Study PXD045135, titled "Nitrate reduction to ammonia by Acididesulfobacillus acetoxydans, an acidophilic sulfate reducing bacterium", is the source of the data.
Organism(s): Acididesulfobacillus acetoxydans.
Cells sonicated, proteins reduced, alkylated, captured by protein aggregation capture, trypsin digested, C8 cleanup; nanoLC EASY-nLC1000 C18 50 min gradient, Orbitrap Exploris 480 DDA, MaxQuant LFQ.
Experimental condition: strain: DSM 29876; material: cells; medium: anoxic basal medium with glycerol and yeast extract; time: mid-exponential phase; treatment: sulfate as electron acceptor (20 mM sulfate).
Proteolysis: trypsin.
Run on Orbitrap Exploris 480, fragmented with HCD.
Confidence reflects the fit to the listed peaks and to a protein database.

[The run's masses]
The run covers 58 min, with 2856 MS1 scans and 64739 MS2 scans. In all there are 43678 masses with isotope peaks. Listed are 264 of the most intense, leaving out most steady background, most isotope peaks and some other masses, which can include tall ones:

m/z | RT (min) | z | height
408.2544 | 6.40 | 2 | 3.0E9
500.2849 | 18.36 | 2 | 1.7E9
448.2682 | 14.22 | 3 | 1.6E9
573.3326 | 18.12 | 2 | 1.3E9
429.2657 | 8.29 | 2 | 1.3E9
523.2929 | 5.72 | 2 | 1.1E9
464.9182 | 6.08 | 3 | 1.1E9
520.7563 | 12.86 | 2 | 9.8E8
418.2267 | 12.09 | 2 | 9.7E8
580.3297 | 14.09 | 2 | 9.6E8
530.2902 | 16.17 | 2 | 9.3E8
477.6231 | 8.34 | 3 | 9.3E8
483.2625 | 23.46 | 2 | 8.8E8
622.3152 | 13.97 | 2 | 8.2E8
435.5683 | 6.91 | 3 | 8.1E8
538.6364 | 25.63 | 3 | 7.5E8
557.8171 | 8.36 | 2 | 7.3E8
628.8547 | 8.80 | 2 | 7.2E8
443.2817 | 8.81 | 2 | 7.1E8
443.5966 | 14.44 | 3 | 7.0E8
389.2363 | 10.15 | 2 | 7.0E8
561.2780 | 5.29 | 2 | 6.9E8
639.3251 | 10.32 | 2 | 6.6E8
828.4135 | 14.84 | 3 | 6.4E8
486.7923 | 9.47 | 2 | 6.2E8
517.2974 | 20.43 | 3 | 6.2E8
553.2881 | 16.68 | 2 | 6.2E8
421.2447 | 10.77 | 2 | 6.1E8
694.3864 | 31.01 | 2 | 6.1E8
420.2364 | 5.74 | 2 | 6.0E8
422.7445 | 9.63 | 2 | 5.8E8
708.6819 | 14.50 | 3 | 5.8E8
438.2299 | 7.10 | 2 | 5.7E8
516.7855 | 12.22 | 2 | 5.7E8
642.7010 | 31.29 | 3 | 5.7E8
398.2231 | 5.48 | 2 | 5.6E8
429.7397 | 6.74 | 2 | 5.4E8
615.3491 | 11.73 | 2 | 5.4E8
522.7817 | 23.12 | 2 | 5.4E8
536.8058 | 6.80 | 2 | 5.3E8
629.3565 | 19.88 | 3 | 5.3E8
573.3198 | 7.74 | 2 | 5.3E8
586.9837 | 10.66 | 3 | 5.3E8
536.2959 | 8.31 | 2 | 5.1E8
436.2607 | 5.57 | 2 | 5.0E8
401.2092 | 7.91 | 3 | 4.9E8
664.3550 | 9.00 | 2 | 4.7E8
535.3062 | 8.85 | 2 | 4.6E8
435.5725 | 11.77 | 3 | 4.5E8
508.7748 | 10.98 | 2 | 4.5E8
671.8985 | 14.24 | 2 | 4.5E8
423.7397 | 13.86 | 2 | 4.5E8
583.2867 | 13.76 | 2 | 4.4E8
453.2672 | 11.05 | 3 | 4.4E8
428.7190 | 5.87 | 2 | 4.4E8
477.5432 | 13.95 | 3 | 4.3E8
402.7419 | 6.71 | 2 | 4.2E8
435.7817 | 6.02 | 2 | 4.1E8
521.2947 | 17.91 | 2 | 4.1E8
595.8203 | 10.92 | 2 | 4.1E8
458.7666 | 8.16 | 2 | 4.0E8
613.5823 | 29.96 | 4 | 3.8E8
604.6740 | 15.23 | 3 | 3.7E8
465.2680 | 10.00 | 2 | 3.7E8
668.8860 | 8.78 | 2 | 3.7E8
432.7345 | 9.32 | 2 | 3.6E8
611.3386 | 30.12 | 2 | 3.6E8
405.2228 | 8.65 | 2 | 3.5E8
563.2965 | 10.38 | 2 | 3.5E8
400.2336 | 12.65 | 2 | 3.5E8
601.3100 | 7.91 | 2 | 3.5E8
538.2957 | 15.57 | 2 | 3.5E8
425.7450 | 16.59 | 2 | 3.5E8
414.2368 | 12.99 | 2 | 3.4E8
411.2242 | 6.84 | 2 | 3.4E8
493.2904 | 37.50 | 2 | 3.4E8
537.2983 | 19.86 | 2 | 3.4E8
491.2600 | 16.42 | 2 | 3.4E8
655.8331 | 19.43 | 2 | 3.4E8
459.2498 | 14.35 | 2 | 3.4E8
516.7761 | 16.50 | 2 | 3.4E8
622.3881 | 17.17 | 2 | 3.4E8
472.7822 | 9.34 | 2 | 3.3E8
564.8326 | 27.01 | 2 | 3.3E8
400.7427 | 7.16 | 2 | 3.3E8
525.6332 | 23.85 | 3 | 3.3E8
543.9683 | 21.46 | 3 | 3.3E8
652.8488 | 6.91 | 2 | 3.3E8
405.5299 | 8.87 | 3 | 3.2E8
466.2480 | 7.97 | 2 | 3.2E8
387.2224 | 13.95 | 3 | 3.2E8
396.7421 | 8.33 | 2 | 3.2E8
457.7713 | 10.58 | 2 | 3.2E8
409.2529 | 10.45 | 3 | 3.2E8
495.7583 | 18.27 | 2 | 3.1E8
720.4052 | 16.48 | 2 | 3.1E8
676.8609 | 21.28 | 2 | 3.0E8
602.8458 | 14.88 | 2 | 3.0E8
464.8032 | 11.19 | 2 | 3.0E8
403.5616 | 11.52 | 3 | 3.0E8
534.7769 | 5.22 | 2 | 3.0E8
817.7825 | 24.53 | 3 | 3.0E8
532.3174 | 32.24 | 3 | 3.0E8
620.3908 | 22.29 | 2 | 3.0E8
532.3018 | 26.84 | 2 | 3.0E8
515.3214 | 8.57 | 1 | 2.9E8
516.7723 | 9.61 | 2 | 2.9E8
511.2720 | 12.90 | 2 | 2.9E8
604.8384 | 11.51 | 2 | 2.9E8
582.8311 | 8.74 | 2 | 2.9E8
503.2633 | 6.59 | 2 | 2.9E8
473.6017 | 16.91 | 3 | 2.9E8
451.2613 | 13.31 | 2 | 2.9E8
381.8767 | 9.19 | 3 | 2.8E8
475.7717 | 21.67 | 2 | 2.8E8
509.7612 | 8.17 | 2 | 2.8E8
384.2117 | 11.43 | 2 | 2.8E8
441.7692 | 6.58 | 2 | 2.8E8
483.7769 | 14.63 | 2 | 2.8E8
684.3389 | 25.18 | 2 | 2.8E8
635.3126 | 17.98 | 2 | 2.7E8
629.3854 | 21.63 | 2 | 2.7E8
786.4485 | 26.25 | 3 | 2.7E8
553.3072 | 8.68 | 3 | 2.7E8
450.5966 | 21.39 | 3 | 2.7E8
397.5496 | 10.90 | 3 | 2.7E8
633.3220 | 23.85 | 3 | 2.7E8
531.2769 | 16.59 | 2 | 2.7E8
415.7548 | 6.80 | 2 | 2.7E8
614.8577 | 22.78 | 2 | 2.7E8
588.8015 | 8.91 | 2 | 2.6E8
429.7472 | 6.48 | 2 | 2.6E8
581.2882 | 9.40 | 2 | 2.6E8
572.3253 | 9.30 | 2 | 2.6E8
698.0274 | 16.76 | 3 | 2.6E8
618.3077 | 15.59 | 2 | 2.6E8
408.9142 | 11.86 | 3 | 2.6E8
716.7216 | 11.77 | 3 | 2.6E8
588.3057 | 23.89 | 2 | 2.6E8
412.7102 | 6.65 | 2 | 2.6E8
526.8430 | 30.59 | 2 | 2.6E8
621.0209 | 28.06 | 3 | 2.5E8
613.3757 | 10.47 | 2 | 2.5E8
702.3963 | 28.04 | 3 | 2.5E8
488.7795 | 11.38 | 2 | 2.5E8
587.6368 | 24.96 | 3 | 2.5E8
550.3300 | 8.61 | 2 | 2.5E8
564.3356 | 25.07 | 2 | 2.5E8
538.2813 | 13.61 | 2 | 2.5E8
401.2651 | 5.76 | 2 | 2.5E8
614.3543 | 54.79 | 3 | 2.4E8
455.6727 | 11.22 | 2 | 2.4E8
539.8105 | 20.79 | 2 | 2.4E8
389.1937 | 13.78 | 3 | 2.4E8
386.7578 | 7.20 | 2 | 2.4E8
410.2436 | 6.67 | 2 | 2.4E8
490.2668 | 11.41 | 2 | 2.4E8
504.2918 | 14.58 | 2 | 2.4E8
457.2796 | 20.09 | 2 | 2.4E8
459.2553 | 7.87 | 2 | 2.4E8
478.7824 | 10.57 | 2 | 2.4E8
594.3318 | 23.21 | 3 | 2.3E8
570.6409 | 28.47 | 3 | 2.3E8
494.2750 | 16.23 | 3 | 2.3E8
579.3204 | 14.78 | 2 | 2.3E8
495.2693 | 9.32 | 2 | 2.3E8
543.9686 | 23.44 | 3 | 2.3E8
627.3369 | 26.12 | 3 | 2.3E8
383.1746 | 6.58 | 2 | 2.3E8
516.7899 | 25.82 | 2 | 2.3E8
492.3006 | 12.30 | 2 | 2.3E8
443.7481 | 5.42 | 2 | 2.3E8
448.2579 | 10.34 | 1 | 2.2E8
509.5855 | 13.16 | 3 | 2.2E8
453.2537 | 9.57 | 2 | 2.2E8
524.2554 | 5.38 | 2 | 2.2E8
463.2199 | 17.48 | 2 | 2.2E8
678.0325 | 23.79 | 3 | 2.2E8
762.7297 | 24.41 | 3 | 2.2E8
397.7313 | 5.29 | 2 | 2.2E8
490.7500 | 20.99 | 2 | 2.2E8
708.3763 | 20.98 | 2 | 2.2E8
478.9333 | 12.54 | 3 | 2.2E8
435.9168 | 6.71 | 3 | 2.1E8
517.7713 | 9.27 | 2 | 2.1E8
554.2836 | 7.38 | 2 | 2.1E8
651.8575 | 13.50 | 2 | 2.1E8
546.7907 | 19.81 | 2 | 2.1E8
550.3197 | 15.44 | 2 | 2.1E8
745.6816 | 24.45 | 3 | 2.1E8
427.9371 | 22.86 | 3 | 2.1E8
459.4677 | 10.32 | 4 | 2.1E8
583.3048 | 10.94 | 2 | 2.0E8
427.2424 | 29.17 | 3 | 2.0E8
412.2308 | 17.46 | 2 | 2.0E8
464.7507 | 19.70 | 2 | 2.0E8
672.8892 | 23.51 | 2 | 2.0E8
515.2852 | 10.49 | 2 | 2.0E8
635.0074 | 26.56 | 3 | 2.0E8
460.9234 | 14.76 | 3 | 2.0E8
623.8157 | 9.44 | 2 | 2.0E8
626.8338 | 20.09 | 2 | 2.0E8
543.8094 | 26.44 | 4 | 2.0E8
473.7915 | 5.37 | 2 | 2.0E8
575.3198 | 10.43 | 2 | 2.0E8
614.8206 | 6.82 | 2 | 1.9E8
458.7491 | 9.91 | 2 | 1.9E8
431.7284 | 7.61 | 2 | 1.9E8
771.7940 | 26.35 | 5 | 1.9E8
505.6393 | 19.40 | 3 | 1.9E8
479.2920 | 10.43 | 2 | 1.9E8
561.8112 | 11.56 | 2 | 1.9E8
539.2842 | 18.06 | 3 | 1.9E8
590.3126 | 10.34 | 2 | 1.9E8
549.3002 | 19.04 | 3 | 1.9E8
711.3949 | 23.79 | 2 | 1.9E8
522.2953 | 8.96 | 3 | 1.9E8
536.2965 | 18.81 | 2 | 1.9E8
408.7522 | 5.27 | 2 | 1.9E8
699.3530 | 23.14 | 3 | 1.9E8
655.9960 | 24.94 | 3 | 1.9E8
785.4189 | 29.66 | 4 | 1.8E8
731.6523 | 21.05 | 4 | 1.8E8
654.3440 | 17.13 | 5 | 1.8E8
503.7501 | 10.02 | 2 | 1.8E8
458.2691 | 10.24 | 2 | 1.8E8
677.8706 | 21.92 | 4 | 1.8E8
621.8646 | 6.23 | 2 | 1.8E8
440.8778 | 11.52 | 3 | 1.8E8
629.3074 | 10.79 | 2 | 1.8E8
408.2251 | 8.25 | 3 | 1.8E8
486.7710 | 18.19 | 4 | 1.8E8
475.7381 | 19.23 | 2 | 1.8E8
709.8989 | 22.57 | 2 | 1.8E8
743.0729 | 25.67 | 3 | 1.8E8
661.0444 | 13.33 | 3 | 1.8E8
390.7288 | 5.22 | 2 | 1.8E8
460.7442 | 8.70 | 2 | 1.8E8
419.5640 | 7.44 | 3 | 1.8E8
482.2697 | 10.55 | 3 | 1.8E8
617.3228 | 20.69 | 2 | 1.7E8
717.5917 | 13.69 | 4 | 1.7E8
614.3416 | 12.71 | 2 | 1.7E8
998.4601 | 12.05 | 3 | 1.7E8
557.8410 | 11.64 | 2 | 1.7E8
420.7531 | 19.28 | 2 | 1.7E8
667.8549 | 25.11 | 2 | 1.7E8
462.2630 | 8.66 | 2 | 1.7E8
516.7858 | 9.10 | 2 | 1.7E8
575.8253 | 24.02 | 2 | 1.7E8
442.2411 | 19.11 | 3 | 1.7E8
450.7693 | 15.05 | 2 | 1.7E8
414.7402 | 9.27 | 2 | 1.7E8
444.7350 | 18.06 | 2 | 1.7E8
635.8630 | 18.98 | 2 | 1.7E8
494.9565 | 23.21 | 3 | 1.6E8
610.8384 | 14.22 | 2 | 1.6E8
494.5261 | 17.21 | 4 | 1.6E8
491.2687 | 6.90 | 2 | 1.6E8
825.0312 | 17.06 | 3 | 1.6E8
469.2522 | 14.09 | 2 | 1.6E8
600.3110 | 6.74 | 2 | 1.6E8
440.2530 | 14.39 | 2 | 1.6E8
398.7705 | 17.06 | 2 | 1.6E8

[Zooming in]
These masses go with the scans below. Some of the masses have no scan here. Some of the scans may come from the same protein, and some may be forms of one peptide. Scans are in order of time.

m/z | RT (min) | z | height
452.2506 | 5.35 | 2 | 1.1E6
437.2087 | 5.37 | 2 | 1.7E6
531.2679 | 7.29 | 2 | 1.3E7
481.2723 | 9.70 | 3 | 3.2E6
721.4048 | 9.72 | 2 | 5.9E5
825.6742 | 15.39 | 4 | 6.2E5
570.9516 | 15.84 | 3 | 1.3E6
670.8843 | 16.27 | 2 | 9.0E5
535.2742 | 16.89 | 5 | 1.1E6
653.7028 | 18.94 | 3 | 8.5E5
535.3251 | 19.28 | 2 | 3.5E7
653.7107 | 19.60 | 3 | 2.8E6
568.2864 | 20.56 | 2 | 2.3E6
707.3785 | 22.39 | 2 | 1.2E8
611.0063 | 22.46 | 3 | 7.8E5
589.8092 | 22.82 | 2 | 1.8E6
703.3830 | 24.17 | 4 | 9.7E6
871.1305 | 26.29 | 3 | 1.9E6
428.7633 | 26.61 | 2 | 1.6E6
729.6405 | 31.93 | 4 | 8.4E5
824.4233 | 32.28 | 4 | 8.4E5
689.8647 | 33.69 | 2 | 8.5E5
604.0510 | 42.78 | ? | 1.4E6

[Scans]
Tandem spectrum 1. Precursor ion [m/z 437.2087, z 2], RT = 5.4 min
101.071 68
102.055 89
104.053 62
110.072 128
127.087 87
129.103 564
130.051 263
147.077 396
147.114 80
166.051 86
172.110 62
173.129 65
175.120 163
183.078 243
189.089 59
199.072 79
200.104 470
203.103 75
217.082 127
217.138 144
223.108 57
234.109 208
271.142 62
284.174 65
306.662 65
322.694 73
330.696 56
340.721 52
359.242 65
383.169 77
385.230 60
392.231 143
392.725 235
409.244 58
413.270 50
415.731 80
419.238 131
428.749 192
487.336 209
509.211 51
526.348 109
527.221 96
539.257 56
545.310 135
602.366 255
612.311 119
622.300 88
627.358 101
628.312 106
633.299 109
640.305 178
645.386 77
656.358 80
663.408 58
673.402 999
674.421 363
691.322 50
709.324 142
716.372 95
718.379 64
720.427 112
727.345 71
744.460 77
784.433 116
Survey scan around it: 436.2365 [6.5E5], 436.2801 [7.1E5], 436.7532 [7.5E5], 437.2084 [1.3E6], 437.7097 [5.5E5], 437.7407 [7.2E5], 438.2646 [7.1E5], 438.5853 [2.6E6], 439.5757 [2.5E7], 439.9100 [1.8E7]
What it could be:
- TSGHSGLSQ - 0.99
Identified fragments:
y1	147.077
y2	234.109
y6	628.312
b2	189.089
b4	383.169
b6	527.221
b7	640.305
b8	727.345
y1-NH3	130.051
y2-NH3	217.082
b6-H2O	509.211
b7-H2O	622.300
b8-H2O	709.324
a7	612.311
Imm-Q	101.071
Imm-H	110.072

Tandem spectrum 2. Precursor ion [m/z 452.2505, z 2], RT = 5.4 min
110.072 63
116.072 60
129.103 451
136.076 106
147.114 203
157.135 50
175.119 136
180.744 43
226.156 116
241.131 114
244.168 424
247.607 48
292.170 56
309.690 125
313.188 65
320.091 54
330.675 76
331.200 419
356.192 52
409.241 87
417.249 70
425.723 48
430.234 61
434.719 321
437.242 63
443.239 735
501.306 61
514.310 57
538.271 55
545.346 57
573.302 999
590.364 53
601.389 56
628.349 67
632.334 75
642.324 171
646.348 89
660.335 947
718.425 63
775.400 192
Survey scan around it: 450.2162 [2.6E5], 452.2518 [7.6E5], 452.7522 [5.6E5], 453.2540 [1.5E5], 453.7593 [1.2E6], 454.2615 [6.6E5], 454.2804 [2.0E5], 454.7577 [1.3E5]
What it could be:
- TRLSDSPK - 0.80
Identified fragments:
y1	147.114
y2	244.168
y3	331.200
y6	646.348
b5	573.302
b6	660.335
b6^2	330.675
y1-H2O	129.103
y2-H2O	226.156
y3-H2O	313.188
b2-NH3	241.131
b6-H2O	642.324

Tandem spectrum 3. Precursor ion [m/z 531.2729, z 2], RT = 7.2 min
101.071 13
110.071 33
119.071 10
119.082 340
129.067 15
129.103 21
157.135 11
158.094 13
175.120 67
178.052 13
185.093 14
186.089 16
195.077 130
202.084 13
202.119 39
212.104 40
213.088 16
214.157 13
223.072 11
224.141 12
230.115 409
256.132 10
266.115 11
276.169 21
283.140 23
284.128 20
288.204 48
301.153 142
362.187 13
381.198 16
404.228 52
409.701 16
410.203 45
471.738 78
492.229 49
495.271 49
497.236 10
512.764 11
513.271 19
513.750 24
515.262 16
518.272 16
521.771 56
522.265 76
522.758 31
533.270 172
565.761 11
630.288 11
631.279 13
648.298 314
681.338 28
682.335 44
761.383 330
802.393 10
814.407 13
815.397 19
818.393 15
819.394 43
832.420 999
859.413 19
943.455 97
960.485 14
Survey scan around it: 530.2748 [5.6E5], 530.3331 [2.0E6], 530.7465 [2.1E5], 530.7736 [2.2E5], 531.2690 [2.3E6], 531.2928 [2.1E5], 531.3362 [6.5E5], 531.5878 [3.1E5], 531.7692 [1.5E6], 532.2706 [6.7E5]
What it could be:
- TQALDEQTR - 0.90
Identified fragments:
y1	175.120
y2	276.169
y3	404.228
y4	533.270
y5	648.298
y6	761.383
y6^2	381.198
y7	832.420
y8	960.485
b2	230.115
b3	301.153
y1-NH3	158.094
y4-H2O	515.262
y5-H2O	630.288
y7-H2O	814.407
y7-NH3	815.397
y8-NH3	943.455
y8-H2O^2	471.738
b2-H2O	212.104
b2-NH3	213.088
b3-H2O	283.140
b3-NH3	284.128
a2	202.119
precursor-H2O^2	522.265
precursor-NH3^2	522.758
Imm-Q	101.071

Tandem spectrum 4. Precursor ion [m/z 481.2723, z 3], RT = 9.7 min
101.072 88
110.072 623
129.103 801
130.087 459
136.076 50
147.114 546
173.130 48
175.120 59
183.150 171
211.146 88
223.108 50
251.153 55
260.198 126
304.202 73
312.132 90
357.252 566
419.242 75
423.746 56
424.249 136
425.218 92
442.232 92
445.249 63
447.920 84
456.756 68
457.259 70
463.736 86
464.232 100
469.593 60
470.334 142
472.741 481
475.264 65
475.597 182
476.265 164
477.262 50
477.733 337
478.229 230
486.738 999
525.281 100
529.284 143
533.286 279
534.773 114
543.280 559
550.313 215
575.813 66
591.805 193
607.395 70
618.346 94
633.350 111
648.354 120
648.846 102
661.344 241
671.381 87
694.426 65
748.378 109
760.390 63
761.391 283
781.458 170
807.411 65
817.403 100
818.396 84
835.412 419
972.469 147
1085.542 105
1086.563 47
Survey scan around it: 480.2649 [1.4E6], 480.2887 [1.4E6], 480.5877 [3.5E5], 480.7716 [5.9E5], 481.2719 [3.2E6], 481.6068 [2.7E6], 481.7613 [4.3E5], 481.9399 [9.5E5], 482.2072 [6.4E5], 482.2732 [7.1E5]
What it could be:
- RVYGGQSSHIPLK - 0.99
Identified fragments:
y1	147.114
y2	260.198
y3	357.252
y4	470.334
y5	607.395
y5^2	304.202
y6	694.426
y7	781.458
b3	419.242
b4	476.265
b5	533.286
b6	661.344
b7	748.378
b8	835.412
b9	972.469
b9^2	486.738
b10	1085.542
b10^2	543.280
b11^2	591.805
b12^2	648.354
y1-H2O	129.103
y1-NH3	130.087
b8-H2O	817.403
b9-H2O^2	477.733
b9-NH3^2	478.229
b10-NH3^2	534.773
a6	633.350
a8	807.411
precursor-H2O^3	475.264
precursor-NH3^3	475.597
IP-CO internal	183.150
IP internal	211.146
HI internal	251.153
SSH internal	312.132
SSHI internal	425.218
Imm-Q	101.072
Imm-H	110.072
Imm-Y	136.076

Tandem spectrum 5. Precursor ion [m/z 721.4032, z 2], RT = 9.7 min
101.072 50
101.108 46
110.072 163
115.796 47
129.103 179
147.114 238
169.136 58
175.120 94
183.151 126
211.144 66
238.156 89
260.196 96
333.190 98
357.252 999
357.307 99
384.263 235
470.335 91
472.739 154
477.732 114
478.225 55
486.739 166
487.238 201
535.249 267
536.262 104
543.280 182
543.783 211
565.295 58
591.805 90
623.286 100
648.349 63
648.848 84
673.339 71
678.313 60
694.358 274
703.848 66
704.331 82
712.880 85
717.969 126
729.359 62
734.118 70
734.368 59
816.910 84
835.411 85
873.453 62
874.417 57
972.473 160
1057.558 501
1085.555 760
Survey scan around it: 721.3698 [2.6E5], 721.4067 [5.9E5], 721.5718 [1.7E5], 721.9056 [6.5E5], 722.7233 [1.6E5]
Same neutral mass as scan 4, at another charge and at about the same time. The peaks in common include scan 4's b10, b10^2, b11^2, b12^2, y1, y2, y3 and y4.
What it could be:
- RVYGGQSSHIPLK - 0.90
Identified fragments:
y1	147.114
y2	260.196
y3	357.252
y4	470.335
b8	835.411
b9	972.473
b9^2	486.739
b10	1085.555
b10^2	543.280
b11^2	591.805
b12^2	648.349
y1-H2O	129.103
b9-H2O^2	477.732
b9-NH3^2	478.225
a10	1057.558
precursor-NH3^2	712.880
IP-CO internal	183.151
IP internal	211.144
Imm-Q	101.072
Imm-K	101.108
Imm-H	110.072
b9^2 iso1	487.238
b10^2 iso1	543.783
b12^2 iso1	648.848

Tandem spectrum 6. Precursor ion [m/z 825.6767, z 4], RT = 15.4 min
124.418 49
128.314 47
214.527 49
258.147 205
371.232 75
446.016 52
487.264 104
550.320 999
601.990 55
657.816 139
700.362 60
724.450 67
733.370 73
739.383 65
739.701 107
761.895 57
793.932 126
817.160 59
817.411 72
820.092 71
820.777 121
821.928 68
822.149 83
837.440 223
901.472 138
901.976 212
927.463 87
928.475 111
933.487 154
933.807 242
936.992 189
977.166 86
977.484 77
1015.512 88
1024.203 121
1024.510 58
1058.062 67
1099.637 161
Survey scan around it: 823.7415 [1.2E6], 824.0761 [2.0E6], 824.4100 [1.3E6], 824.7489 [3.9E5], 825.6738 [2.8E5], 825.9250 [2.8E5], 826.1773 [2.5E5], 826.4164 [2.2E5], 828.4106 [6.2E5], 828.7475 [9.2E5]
What it could be:
- TETDGRPELSVEIAQSGQSGRKDGSKVPAGSR - 0.60
Identified fragments:
y5	487.264
y16^2	793.932
y17^2	837.440
y18^2	901.472
y19^2	936.992
y21^2	1058.062
b12^2	657.816
y19-NH3^2	928.475
y18^2 iso1	901.976

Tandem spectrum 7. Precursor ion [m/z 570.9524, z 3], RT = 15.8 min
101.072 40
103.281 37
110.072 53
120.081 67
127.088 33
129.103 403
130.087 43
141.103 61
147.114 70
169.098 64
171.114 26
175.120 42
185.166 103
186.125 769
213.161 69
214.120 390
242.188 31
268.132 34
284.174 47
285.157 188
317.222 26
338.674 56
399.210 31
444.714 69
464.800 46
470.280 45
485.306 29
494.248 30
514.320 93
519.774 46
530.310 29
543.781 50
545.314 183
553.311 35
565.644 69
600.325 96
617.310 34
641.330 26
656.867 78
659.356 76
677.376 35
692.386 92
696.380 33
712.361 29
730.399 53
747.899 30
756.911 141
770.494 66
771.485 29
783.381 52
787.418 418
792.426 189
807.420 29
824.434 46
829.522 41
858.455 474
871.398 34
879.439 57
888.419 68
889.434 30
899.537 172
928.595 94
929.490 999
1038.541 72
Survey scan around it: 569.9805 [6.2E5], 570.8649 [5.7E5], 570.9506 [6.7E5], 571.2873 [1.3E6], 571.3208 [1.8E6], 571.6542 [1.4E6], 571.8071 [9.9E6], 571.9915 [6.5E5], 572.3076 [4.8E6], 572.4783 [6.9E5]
What it could be:
- KNNLM(+15.99)SQSDFFVHK - 0.90
Identified fragments:
y1	147.114
y2	284.174
y4	530.310
y5	677.376
y7	879.439
b4	470.280
b5	617.310
y1-H2O	129.103
y1-NH3	130.087
b5-CH4SO	553.311
Imm-Q	101.072
Imm-H	110.072
Imm-F	120.081

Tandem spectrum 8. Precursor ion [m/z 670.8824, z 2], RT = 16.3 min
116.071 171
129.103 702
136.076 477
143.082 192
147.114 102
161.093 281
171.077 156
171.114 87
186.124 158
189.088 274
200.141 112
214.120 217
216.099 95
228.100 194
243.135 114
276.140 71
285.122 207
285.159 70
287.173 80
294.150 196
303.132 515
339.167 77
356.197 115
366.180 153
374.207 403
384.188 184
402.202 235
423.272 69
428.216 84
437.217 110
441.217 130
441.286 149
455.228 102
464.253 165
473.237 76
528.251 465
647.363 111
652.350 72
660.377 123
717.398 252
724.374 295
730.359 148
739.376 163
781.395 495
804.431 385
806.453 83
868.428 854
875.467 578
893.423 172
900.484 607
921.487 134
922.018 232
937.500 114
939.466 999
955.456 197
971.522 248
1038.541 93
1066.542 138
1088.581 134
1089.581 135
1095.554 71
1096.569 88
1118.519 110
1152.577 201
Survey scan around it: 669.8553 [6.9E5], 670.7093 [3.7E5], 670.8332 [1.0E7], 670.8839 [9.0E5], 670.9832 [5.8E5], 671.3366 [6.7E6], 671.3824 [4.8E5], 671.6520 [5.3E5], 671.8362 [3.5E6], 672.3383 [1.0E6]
What it could be:
- GLAKAPGDTELLR - 0.90
Identified fragments:
y8	900.484
y9	971.522
b2	171.114
b5	441.286
b5-H2O	423.272
Probably mixed in: STGGVASGPVSFM(+15.99)K, charge 2, m/z 670.83; its peaks: y1 147.114, b2 189.088, y2 294.150, b4 303.132, y3 441.217, b6 473.237, y4 528.251, y6 724.374, y7 781.395, y8 868.428, y9 939.466, y11 1095.554, y12 1152.577

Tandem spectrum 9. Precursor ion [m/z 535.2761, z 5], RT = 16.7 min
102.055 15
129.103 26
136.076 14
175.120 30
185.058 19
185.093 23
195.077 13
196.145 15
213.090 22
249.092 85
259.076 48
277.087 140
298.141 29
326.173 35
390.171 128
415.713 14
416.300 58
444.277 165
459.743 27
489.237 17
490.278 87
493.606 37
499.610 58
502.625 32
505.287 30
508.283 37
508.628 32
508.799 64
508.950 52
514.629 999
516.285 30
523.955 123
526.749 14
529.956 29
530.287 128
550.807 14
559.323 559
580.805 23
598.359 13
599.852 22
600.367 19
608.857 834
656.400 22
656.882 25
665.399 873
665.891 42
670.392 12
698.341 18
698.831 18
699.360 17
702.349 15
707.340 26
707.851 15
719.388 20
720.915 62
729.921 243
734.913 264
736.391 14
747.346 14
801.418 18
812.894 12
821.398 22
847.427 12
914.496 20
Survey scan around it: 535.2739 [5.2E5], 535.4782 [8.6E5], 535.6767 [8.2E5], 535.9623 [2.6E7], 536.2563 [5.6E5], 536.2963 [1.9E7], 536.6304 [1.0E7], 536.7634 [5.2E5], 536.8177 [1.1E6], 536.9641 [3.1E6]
What it could be:
- NGRTETDGRPELSVEIAQSGQSGRK - 0.90
Identified fragments:
y7	719.388
y8	847.427
y9^2	459.743
y10^2	516.285
y11^2	580.805
y15^3	530.287
b13^2	707.340
b15^2	821.398
y1-H2O	129.103
y7-NH3	702.349
y8-NH3^2	415.713
b13-H2O^2	698.341
b13-NH3^2	698.831
b15-NH3^2	812.894
Imm-E	102.055

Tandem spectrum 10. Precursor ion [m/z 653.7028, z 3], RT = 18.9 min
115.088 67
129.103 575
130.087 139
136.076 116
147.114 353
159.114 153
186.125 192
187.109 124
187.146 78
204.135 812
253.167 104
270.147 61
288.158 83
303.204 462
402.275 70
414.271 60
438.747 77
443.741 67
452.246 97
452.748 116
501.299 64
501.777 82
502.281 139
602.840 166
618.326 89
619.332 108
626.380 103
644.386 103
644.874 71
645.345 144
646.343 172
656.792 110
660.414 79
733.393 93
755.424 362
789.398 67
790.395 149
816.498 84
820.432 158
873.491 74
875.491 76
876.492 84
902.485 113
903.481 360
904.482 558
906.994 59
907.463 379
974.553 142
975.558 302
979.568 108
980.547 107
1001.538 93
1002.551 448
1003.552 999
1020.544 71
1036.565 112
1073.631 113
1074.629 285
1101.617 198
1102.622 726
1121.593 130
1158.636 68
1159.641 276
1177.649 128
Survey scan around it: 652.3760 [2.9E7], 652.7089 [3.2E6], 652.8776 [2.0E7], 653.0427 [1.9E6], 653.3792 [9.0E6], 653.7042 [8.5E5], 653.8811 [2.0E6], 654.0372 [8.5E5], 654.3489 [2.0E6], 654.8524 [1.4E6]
What it could be:
- RLLGWEPQYAGKDGLKK - 0.90
Identified fragments:
y1	147.114
y8	816.498
y9	979.568
y11^2	602.840
b5	626.380
b6	755.424
b16^2	906.994
y1-H2O	129.103
y1-NH3	130.087
b2-NH3	253.167
Imm-Y	136.076
Probably mixed in: SVTLSSTMSPAVK, charge 2, m/z 654.35; its peaks: b2 187.109, b3 288.158, y4 414.271, y7 733.393, y8 820.432, y9 907.463, y10 1020.544, y11 1121.593

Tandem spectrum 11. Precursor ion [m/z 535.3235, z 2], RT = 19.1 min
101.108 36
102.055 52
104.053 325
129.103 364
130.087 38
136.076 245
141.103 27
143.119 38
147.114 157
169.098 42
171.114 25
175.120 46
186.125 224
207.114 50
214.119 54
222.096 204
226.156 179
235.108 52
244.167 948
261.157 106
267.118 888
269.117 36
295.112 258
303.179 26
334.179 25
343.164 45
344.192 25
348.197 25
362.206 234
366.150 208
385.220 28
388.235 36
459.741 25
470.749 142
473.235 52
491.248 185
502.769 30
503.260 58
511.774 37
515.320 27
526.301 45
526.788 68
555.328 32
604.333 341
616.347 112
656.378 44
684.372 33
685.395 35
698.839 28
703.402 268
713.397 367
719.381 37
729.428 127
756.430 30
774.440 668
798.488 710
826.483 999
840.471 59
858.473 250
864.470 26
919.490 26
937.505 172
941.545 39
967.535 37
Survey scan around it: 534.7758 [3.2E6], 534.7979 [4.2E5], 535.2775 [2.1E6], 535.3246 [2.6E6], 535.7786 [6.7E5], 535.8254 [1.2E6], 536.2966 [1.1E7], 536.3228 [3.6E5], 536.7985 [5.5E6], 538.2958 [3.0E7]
What it could be:
- GRDLLTGLPK - 0.99
Identified fragments:
y1	147.114
y2	244.167
y5	515.320
b5	555.328
b6	656.378
b7	713.397
b8	826.483
y1-H2O	129.103
y1-NH3	130.087
y2-H2O	226.156
b7-H2O^2	348.197
a8	798.488
RDL internal	385.220
Imm-K	101.108
Probably mixed in: MYAVIETGGK, charge 2, m/z 534.77; its peaks: y3 261.157, b2 295.112, y4 362.206, b3 366.150, y5 491.248, y6 604.333, y7 703.402, y8 774.440, y9 937.505

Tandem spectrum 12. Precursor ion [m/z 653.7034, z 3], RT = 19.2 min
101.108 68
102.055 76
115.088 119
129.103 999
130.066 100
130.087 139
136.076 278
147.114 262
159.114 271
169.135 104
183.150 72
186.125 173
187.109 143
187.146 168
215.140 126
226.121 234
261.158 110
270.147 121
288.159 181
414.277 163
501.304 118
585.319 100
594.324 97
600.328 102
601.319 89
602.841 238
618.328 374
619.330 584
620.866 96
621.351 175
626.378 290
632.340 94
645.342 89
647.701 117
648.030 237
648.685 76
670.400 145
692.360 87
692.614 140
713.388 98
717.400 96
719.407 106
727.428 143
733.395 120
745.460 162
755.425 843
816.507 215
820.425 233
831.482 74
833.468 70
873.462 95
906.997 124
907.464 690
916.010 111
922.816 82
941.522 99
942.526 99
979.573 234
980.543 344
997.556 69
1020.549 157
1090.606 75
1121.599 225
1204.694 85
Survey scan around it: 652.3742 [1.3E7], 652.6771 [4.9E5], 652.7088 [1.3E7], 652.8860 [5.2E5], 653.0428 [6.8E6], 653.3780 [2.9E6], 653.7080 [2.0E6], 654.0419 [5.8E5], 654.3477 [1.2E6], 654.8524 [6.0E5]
Same precursor as scan 10 and at about the same time. Recurring here: scan 10's b5, b6, b16^2, y1, y8, y9 and y11^2.
What it could be:
- RLLGWEPQYAGKDGLKK - 0.90
Identified fragments:
y1	147.114
y7	745.460
y8	816.507
y9	979.573
y11^2	602.841
b5	626.378
b6	755.425
b8	980.543
b16^2	906.997
y1-H2O	129.103
y1-NH3	130.087
y10-NH3	1090.606
y11-NH3^2	594.324
a6	727.428
precursor-H2O^3	647.701
precursor-NH3^3	648.030
PQYAGK internal	645.342
Imm-K	101.108
Imm-E	102.055
Imm-Y	136.076
Probably mixed in: SVTLSSTMSPAVK, charge 2, m/z 654.35; its peaks: b2 187.109, b3 288.159, y5 501.304, y7 733.395, y8 820.425, y9 907.464, y10 1020.549, y11 1121.599

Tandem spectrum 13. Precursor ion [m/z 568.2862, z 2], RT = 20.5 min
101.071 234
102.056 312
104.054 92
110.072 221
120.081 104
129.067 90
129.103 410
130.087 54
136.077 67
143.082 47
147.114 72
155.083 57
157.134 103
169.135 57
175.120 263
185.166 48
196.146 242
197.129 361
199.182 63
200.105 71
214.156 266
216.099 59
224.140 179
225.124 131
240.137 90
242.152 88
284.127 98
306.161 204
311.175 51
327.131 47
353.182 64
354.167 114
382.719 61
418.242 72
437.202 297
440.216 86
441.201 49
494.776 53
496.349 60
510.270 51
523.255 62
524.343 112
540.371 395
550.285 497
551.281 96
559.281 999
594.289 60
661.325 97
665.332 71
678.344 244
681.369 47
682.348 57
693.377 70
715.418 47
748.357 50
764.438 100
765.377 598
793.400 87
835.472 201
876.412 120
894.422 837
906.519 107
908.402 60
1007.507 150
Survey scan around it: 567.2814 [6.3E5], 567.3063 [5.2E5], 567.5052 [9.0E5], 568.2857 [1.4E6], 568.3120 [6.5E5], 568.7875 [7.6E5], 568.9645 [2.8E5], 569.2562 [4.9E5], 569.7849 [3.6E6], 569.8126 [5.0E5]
What it could be:
- QLESQLMMR - 0.99
Identified fragments:
y1	175.120
y2	306.161
y3	437.202
y4	550.285
y5	678.344
y6	765.377
y7	894.422
y8	1007.507
b2	242.152
y5-NH3	661.325
y6-NH3	748.357
y7-H2O	876.412
b2-H2O	224.140
b2-NH3	225.124
b3-H2O	353.182
b3-NH3	354.167
b4-H2O	440.216
b4-NH3	441.201
b6-NH3	682.348
a1	101.071
a2	214.156
precursor-H2O^2	559.281
SQ internal	216.099
Imm-E	102.056
Imm-M	104.054

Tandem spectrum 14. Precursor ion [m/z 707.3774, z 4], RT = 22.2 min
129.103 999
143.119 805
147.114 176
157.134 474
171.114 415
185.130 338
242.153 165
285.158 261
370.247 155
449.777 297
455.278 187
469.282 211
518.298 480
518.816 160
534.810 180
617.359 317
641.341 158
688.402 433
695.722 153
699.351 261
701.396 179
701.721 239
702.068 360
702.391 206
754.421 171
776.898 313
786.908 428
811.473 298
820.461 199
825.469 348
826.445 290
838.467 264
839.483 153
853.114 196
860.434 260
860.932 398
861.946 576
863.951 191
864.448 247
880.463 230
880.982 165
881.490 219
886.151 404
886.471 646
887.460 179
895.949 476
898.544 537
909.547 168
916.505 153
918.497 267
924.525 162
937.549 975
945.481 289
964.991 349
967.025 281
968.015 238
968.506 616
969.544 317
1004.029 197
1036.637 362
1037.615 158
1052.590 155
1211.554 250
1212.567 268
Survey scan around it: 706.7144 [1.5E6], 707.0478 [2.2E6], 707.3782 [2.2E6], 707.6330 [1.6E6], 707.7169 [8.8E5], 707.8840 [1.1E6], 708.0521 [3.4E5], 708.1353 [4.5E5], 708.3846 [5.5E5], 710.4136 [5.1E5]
What it could be:
- GIVVREPSVVAM(+15.99)DMDNKAPLAVGDKAK - 0.75
- GIVVREPSVVAMDM(+15.99)DNKAPLAVGDKAK - 0.15
Identified fragments (first sequence):
y1	147.114
y5	518.298
y6	617.359
y7	688.402
y9	898.544
y9^2	449.777
y15^2	786.908
y16^2	860.434
y17^2	895.949
y18^2	945.481
y24^3	853.114
y25^3	886.151
b2	171.114
b9	937.549
b9^2	469.282
b10	1036.637
b10^2	518.816
b18^2	964.991
y1-H2O	129.103
y17-CH4SO^2	863.951
b8-H2O	820.461
a2	143.119
y16^2 iso1	860.932
y17-CH4SO^2 iso1	864.448

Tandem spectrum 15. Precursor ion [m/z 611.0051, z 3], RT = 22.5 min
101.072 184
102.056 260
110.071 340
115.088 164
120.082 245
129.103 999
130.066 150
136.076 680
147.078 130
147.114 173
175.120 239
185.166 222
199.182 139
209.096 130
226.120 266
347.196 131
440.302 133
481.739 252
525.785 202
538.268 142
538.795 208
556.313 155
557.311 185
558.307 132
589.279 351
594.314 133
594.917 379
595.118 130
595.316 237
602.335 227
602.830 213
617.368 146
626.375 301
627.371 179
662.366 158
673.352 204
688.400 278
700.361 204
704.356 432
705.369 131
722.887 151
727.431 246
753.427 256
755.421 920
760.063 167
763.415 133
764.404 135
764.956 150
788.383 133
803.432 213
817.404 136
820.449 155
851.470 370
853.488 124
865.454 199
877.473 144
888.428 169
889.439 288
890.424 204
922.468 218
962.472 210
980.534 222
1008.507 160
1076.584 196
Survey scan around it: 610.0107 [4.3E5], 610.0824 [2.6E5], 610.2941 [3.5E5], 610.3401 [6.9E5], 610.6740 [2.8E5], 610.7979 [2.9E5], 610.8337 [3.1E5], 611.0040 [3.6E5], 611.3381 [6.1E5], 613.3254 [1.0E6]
Against scan 10, this peptide measures about 128.09 Da lighter. The peaks in common include that scan's b6 and y1. Shifted by that mass, divided by the ion's charge: scan 10's y8 to 688.400 (y7 here), y9 to 851.470 (y8 here), y11^2 to 538.795 (y10^2 here).
What it could be:
- RLLGWEPQYAGKDGLK - 0.90
Identified fragments:
y1	147.114
y6	617.368
y7	688.400
y8	851.470
y10	1076.584
y10^2	538.795
b4	440.302
b6	755.421
b8	980.534
y1-H2O	129.103
y11-H2O^2	594.314
a6	727.431
Imm-Q	101.072
Imm-E	102.056
Imm-Y	136.076

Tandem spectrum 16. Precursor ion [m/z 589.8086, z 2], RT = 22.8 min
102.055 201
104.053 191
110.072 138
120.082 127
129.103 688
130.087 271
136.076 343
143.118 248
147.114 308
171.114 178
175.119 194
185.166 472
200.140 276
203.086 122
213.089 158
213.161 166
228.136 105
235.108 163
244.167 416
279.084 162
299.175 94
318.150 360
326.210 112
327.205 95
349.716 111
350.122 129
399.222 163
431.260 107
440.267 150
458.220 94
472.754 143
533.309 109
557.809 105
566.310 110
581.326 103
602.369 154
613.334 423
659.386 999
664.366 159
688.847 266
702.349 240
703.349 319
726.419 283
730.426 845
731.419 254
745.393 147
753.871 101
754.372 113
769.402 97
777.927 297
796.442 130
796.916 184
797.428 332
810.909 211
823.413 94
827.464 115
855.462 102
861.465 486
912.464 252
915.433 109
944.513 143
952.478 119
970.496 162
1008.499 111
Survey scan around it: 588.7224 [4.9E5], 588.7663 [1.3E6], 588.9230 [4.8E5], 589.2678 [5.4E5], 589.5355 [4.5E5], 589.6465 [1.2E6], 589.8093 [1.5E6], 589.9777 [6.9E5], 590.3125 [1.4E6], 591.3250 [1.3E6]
What it could be:
- GIM(+15.99)MAGGGSLLR - 0.99
Identified fragments:
y1	175.119
y6	602.369
y7	659.386
y8	730.426
y9	861.465
y10	1008.499
b2	171.114
b3	318.150
a2	143.118
precursor-CH4SO^2	557.809
M(+15.99)MA internal	350.122
Imm-M	104.053
Probably mixed in: VIRDELEDSYRLMK, charge 3, m/z 589.65; its peaks: y1 147.114, b2 213.161, b5 613.334, b6 726.419, b7 855.462, y7 912.464

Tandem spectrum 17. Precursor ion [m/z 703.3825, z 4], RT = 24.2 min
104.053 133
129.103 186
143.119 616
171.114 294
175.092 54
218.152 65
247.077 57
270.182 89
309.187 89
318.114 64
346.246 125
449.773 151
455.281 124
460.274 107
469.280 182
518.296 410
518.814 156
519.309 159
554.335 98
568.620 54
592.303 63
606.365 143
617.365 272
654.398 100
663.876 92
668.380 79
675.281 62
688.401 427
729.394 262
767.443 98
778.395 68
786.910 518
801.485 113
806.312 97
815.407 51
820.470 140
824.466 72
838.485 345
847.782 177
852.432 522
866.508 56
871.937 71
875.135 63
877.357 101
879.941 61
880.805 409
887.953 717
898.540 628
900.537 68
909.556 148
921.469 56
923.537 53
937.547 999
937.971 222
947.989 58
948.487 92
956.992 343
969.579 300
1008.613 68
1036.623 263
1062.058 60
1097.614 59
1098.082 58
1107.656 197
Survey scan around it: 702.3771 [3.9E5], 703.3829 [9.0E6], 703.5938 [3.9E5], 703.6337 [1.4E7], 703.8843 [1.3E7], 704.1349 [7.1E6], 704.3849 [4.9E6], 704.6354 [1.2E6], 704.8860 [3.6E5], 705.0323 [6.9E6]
What it could be:
- GIVVREPSVVAMDMDNKAPLAVGDKAK - 0.99
Identified fragments:
y2	218.152
y3	346.246
y5	518.296
y6	617.365
y6^2	309.187
y7	688.401
y8	801.485
y9	898.540
y9^2	449.773
y10	969.579
y12^2	606.365
y13^2	663.876
y14^2	729.394
y15^2	786.910
y16^2	852.432
y16^3	568.620
y17^2	887.953
y17^3	592.303
y24^3	847.782
y25^3	880.805
b2	171.114
b3	270.182
b6	654.398
b8	838.485
b9	937.547
b9^2	469.280
b10	1036.623
b10^2	518.814
b11	1107.656
b11^2	554.335
b17^2	921.469
b18^2	956.992
b20^2	1062.058
y1-H2O	129.103
y15-NH3^2	778.395
b8-H2O	820.470
b9-H2O^2	460.274
b18-H2O^2	947.989
a2	143.119
a9	909.556
MD internal	247.077
AMD internal	318.114
Imm-M	104.053
b18-H2O^2 iso1	948.487

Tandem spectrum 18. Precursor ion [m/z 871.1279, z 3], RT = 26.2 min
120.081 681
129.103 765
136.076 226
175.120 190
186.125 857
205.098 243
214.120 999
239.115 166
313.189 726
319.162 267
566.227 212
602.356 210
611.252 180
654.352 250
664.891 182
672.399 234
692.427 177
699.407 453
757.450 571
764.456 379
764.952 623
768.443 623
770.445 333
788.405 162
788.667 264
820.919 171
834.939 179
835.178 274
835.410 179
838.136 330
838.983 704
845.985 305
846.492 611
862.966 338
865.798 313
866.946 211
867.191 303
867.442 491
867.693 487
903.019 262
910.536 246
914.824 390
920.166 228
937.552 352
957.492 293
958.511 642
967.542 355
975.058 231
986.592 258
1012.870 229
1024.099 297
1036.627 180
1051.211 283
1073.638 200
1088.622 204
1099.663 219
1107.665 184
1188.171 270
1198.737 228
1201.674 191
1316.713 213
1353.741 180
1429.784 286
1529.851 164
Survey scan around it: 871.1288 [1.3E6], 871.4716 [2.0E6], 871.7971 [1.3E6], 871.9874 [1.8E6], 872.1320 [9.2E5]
Relative to scan 17, this peptide measures about 199.14 Da lighter. Shared peaks include scan 17's b9, b10 and b11. Shifted by that mass: that scan's y5 to 319.162 (y3 here), y8 to 602.356 (y6 here), y9 to 699.407 (y7 here), y10 to 770.445 (y8 here).
What it could be:
- GIVVREPSVVAMDMDNKAPLAVGDK - 0.90
Identified fragments:
y3	319.162
y6	602.356
y7	699.407
y8	770.445
b9	937.552
b10	1036.627
b11	1107.665
b13	1353.741
y1-H2O	129.103

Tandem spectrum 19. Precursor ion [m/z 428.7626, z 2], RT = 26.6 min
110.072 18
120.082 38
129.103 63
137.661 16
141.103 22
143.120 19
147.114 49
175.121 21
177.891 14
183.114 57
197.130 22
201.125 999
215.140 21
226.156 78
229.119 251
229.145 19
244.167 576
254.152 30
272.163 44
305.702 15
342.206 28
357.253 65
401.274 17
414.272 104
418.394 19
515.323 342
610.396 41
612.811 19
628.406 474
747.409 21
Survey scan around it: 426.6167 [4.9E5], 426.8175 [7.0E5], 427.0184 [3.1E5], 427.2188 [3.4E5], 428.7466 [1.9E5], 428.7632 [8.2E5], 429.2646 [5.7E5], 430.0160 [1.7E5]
Compared with scan 11, the neutral mass is about 213.12 Da lighter. Shared peaks include that scan's y1, y2 and y5. Moved by the same mass: scan 11's b5 to 342.206 (b3 here).
What it could be:
- DLLTGLPK - 0.99
Identified fragments:
y1	147.114
y2	244.167
y3	357.253
y4	414.272
y5	515.323
y6	628.406
b2	229.119
b3	342.206
y1-H2O	129.103
y2-H2O	226.156
y6-H2O	610.396
y6-H2O^2	305.702
a2	201.125
LT-H2O internal	197.130
LT internal	215.140
LTG-H2O internal	254.152
LTG internal	272.163

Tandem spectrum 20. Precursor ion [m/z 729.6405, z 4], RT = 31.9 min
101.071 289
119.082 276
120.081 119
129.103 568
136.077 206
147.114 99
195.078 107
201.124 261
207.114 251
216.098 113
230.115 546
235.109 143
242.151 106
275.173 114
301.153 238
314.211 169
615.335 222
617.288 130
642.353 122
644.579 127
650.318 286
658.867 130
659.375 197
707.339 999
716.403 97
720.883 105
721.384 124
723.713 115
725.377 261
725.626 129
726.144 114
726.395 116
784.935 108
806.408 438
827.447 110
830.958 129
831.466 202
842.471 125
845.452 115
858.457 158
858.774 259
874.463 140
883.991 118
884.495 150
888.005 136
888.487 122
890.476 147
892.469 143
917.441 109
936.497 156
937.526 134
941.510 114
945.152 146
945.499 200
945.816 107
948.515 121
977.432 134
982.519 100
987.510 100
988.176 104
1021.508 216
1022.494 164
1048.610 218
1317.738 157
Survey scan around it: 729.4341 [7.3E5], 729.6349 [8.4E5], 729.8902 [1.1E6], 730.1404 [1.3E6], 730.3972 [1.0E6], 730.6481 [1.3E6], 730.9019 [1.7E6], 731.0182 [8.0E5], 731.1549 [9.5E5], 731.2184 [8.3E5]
What it could be:
- TQALDEQTRNKLLAALQSQVGPYDAGK - 0.90
Identified fragments:
y1	147.114
y3	275.173
y6	650.318
y7	707.339
y8	806.408
y10	1021.508
b2	230.115
b3	301.153
b15^2	827.447
b16^2	883.991
y1-H2O	129.103
y9-NH3	917.441
precursor-NH3^4	725.377
Imm-Q	101.071
Imm-Y	136.077
precursor-NH3^4 iso1	725.626
b16^2 iso1	884.495

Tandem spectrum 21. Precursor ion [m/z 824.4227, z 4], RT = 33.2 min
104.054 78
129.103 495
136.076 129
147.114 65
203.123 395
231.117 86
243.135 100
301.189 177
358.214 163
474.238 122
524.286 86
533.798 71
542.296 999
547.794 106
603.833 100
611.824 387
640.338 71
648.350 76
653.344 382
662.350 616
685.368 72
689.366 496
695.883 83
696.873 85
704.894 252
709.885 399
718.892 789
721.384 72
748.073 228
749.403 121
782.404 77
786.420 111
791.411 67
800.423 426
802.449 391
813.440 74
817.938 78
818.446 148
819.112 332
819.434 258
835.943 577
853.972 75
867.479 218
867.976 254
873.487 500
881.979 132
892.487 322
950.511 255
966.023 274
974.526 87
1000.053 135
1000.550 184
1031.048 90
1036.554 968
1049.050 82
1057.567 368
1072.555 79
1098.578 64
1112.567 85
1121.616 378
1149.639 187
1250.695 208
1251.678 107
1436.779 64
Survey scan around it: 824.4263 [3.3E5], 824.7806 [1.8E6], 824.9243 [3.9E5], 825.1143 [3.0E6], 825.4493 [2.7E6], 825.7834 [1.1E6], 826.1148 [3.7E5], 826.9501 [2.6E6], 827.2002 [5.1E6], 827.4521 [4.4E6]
What it could be: no peptide assigned
Part of the spectrum fits: MVKDVHRDLQTIYALFPSGPGK, charge 3, m/z 824.78; its peaks: y1 147.114, b2 231.117, y3 301.189, b4 474.238, y6 542.296, y7 689.366, y8 802.449, y9 873.487

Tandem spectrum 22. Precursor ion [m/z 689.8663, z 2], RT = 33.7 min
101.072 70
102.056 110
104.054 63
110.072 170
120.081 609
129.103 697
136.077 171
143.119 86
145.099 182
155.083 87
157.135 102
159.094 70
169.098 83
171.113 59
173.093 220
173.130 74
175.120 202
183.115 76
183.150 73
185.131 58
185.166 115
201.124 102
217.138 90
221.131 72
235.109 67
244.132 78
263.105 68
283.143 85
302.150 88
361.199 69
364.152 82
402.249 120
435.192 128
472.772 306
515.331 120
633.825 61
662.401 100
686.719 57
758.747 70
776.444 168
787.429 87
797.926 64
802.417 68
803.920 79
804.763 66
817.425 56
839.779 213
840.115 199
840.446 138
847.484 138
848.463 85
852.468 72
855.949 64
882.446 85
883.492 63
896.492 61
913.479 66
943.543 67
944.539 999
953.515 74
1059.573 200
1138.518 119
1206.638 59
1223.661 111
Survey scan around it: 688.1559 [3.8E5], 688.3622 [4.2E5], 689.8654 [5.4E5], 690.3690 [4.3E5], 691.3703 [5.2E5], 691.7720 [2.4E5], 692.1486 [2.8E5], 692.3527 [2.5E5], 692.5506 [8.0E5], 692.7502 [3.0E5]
What it could be:
- ATFDPANFIQVR - 0.99
Identified fragments:
y1	175.120
y3	402.249
y4	515.331
y5	662.401
y6	776.444
y7	847.484
y8	944.539
y8^2	472.772
y9	1059.573
y10	1206.638
b2	173.093
b4	435.192
b2-H2O	155.083
b3-H2O	302.150
a2	145.099
PA internal	169.098
FD-CO internal	235.109
FD internal	263.105
PAN internal	283.143
TFD internal	364.152
Imm-Q	101.072
Imm-F	120.081

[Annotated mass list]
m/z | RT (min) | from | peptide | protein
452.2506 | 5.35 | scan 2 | TRLSDSPK (uncertain) | secF, if the peptide is right
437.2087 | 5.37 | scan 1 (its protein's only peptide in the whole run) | TSGHSGLSQ | Probable peptidoglycan glycosyltransferase FtsW (A0A8S0WZL8) (rests on one peptide)
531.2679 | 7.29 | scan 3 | TQALDEQTR | secF
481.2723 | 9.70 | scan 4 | RVYGGQSSHIPLK | secY
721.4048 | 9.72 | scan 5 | RVYGGQSSHIPLK | secY
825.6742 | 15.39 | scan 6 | TETDGRPELSVEIAQSGQSGRKDGSKVPAGSR (uncertain) | secF, if the peptide is right
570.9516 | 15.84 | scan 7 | KNNLM(+15.99)SQSDFFVHK | Na+/solute symporter (A0A8S0Y034)
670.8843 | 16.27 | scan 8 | GLAKAPGDTELLR | carB
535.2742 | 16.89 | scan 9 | NGRTETDGRPELSVEIAQSGQSGRK | secF
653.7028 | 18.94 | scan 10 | RLLGWEPQYAGKDGLKK | NAD dependent epimerase/dehydratase, LLPSF_EDH_00030 family (A0A8S0Y0I8)
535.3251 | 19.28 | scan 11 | GRDLLTGLPK | mreB
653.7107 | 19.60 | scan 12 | RLLGWEPQYAGKDGLKK | NAD dependent epimerase/dehydratase, LLPSF_EDH_00030 family (A0A8S0Y0I8)
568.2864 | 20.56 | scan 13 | QLESQLMMR | secY
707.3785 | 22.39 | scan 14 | GIVVREPSVVAM(+15.99)DMDNKAPLAVGDKAK (site uncertain) | mreB
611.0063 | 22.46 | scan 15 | RLLGWEPQYAGKDGLK | NAD dependent epimerase/dehydratase, LLPSF_EDH_00030 family (A0A8S0Y0I8)
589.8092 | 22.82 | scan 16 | GIM(+15.99)MAGGGSLLR | mreB
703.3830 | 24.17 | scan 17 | GIVVREPSVVAMDMDNKAPLAVGDKAK | mreB
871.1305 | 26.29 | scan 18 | GIVVREPSVVAMDMDNKAPLAVGDK | mreB
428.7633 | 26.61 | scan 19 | DLLTGLPK | mreB
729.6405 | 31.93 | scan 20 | TQALDEQTRNKLLAALQSQVGPYDAGK | secF
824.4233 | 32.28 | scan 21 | not assigned | -
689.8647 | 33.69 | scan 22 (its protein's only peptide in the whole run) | ATFDPANFIQVR | Xylose isomerase domain-containing protein TIM barrel (A0A8S0VY54) (rests on one peptide)
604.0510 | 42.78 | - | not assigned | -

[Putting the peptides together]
- Scans 3, 9 and 20: 3 peptides of Protein-export membrane protein SecF (secF, A0A8S0WG93). These scans cover residues 29-53 and 172-198 of its 387 residues. Scans 2 and 6 may belong here too.
- Scans 4, 5 and 13: 2 peptides of Protein translocase subunit SecY (secY, A0A8S0WWB5). These scans cover residues 248-260 and 413-421 of its 428 residues.
- Scans 10, 12 and 15: 2 peptides of NAD dependent epimerase/dehydratase, LLPSF_EDH_00030 family (DEACI_2051, A0A8S0Y0I8). These scans cover residues 342-358 of its 383 residues.
- Scans 11, 14, 16, 17, 18 and 19: 5 peptides of Cell shape-determining protein MreB (mreB, A0A8S0W1K4). These scans cover residues 24-50, 228-237 and 280-291 of its 338 residues.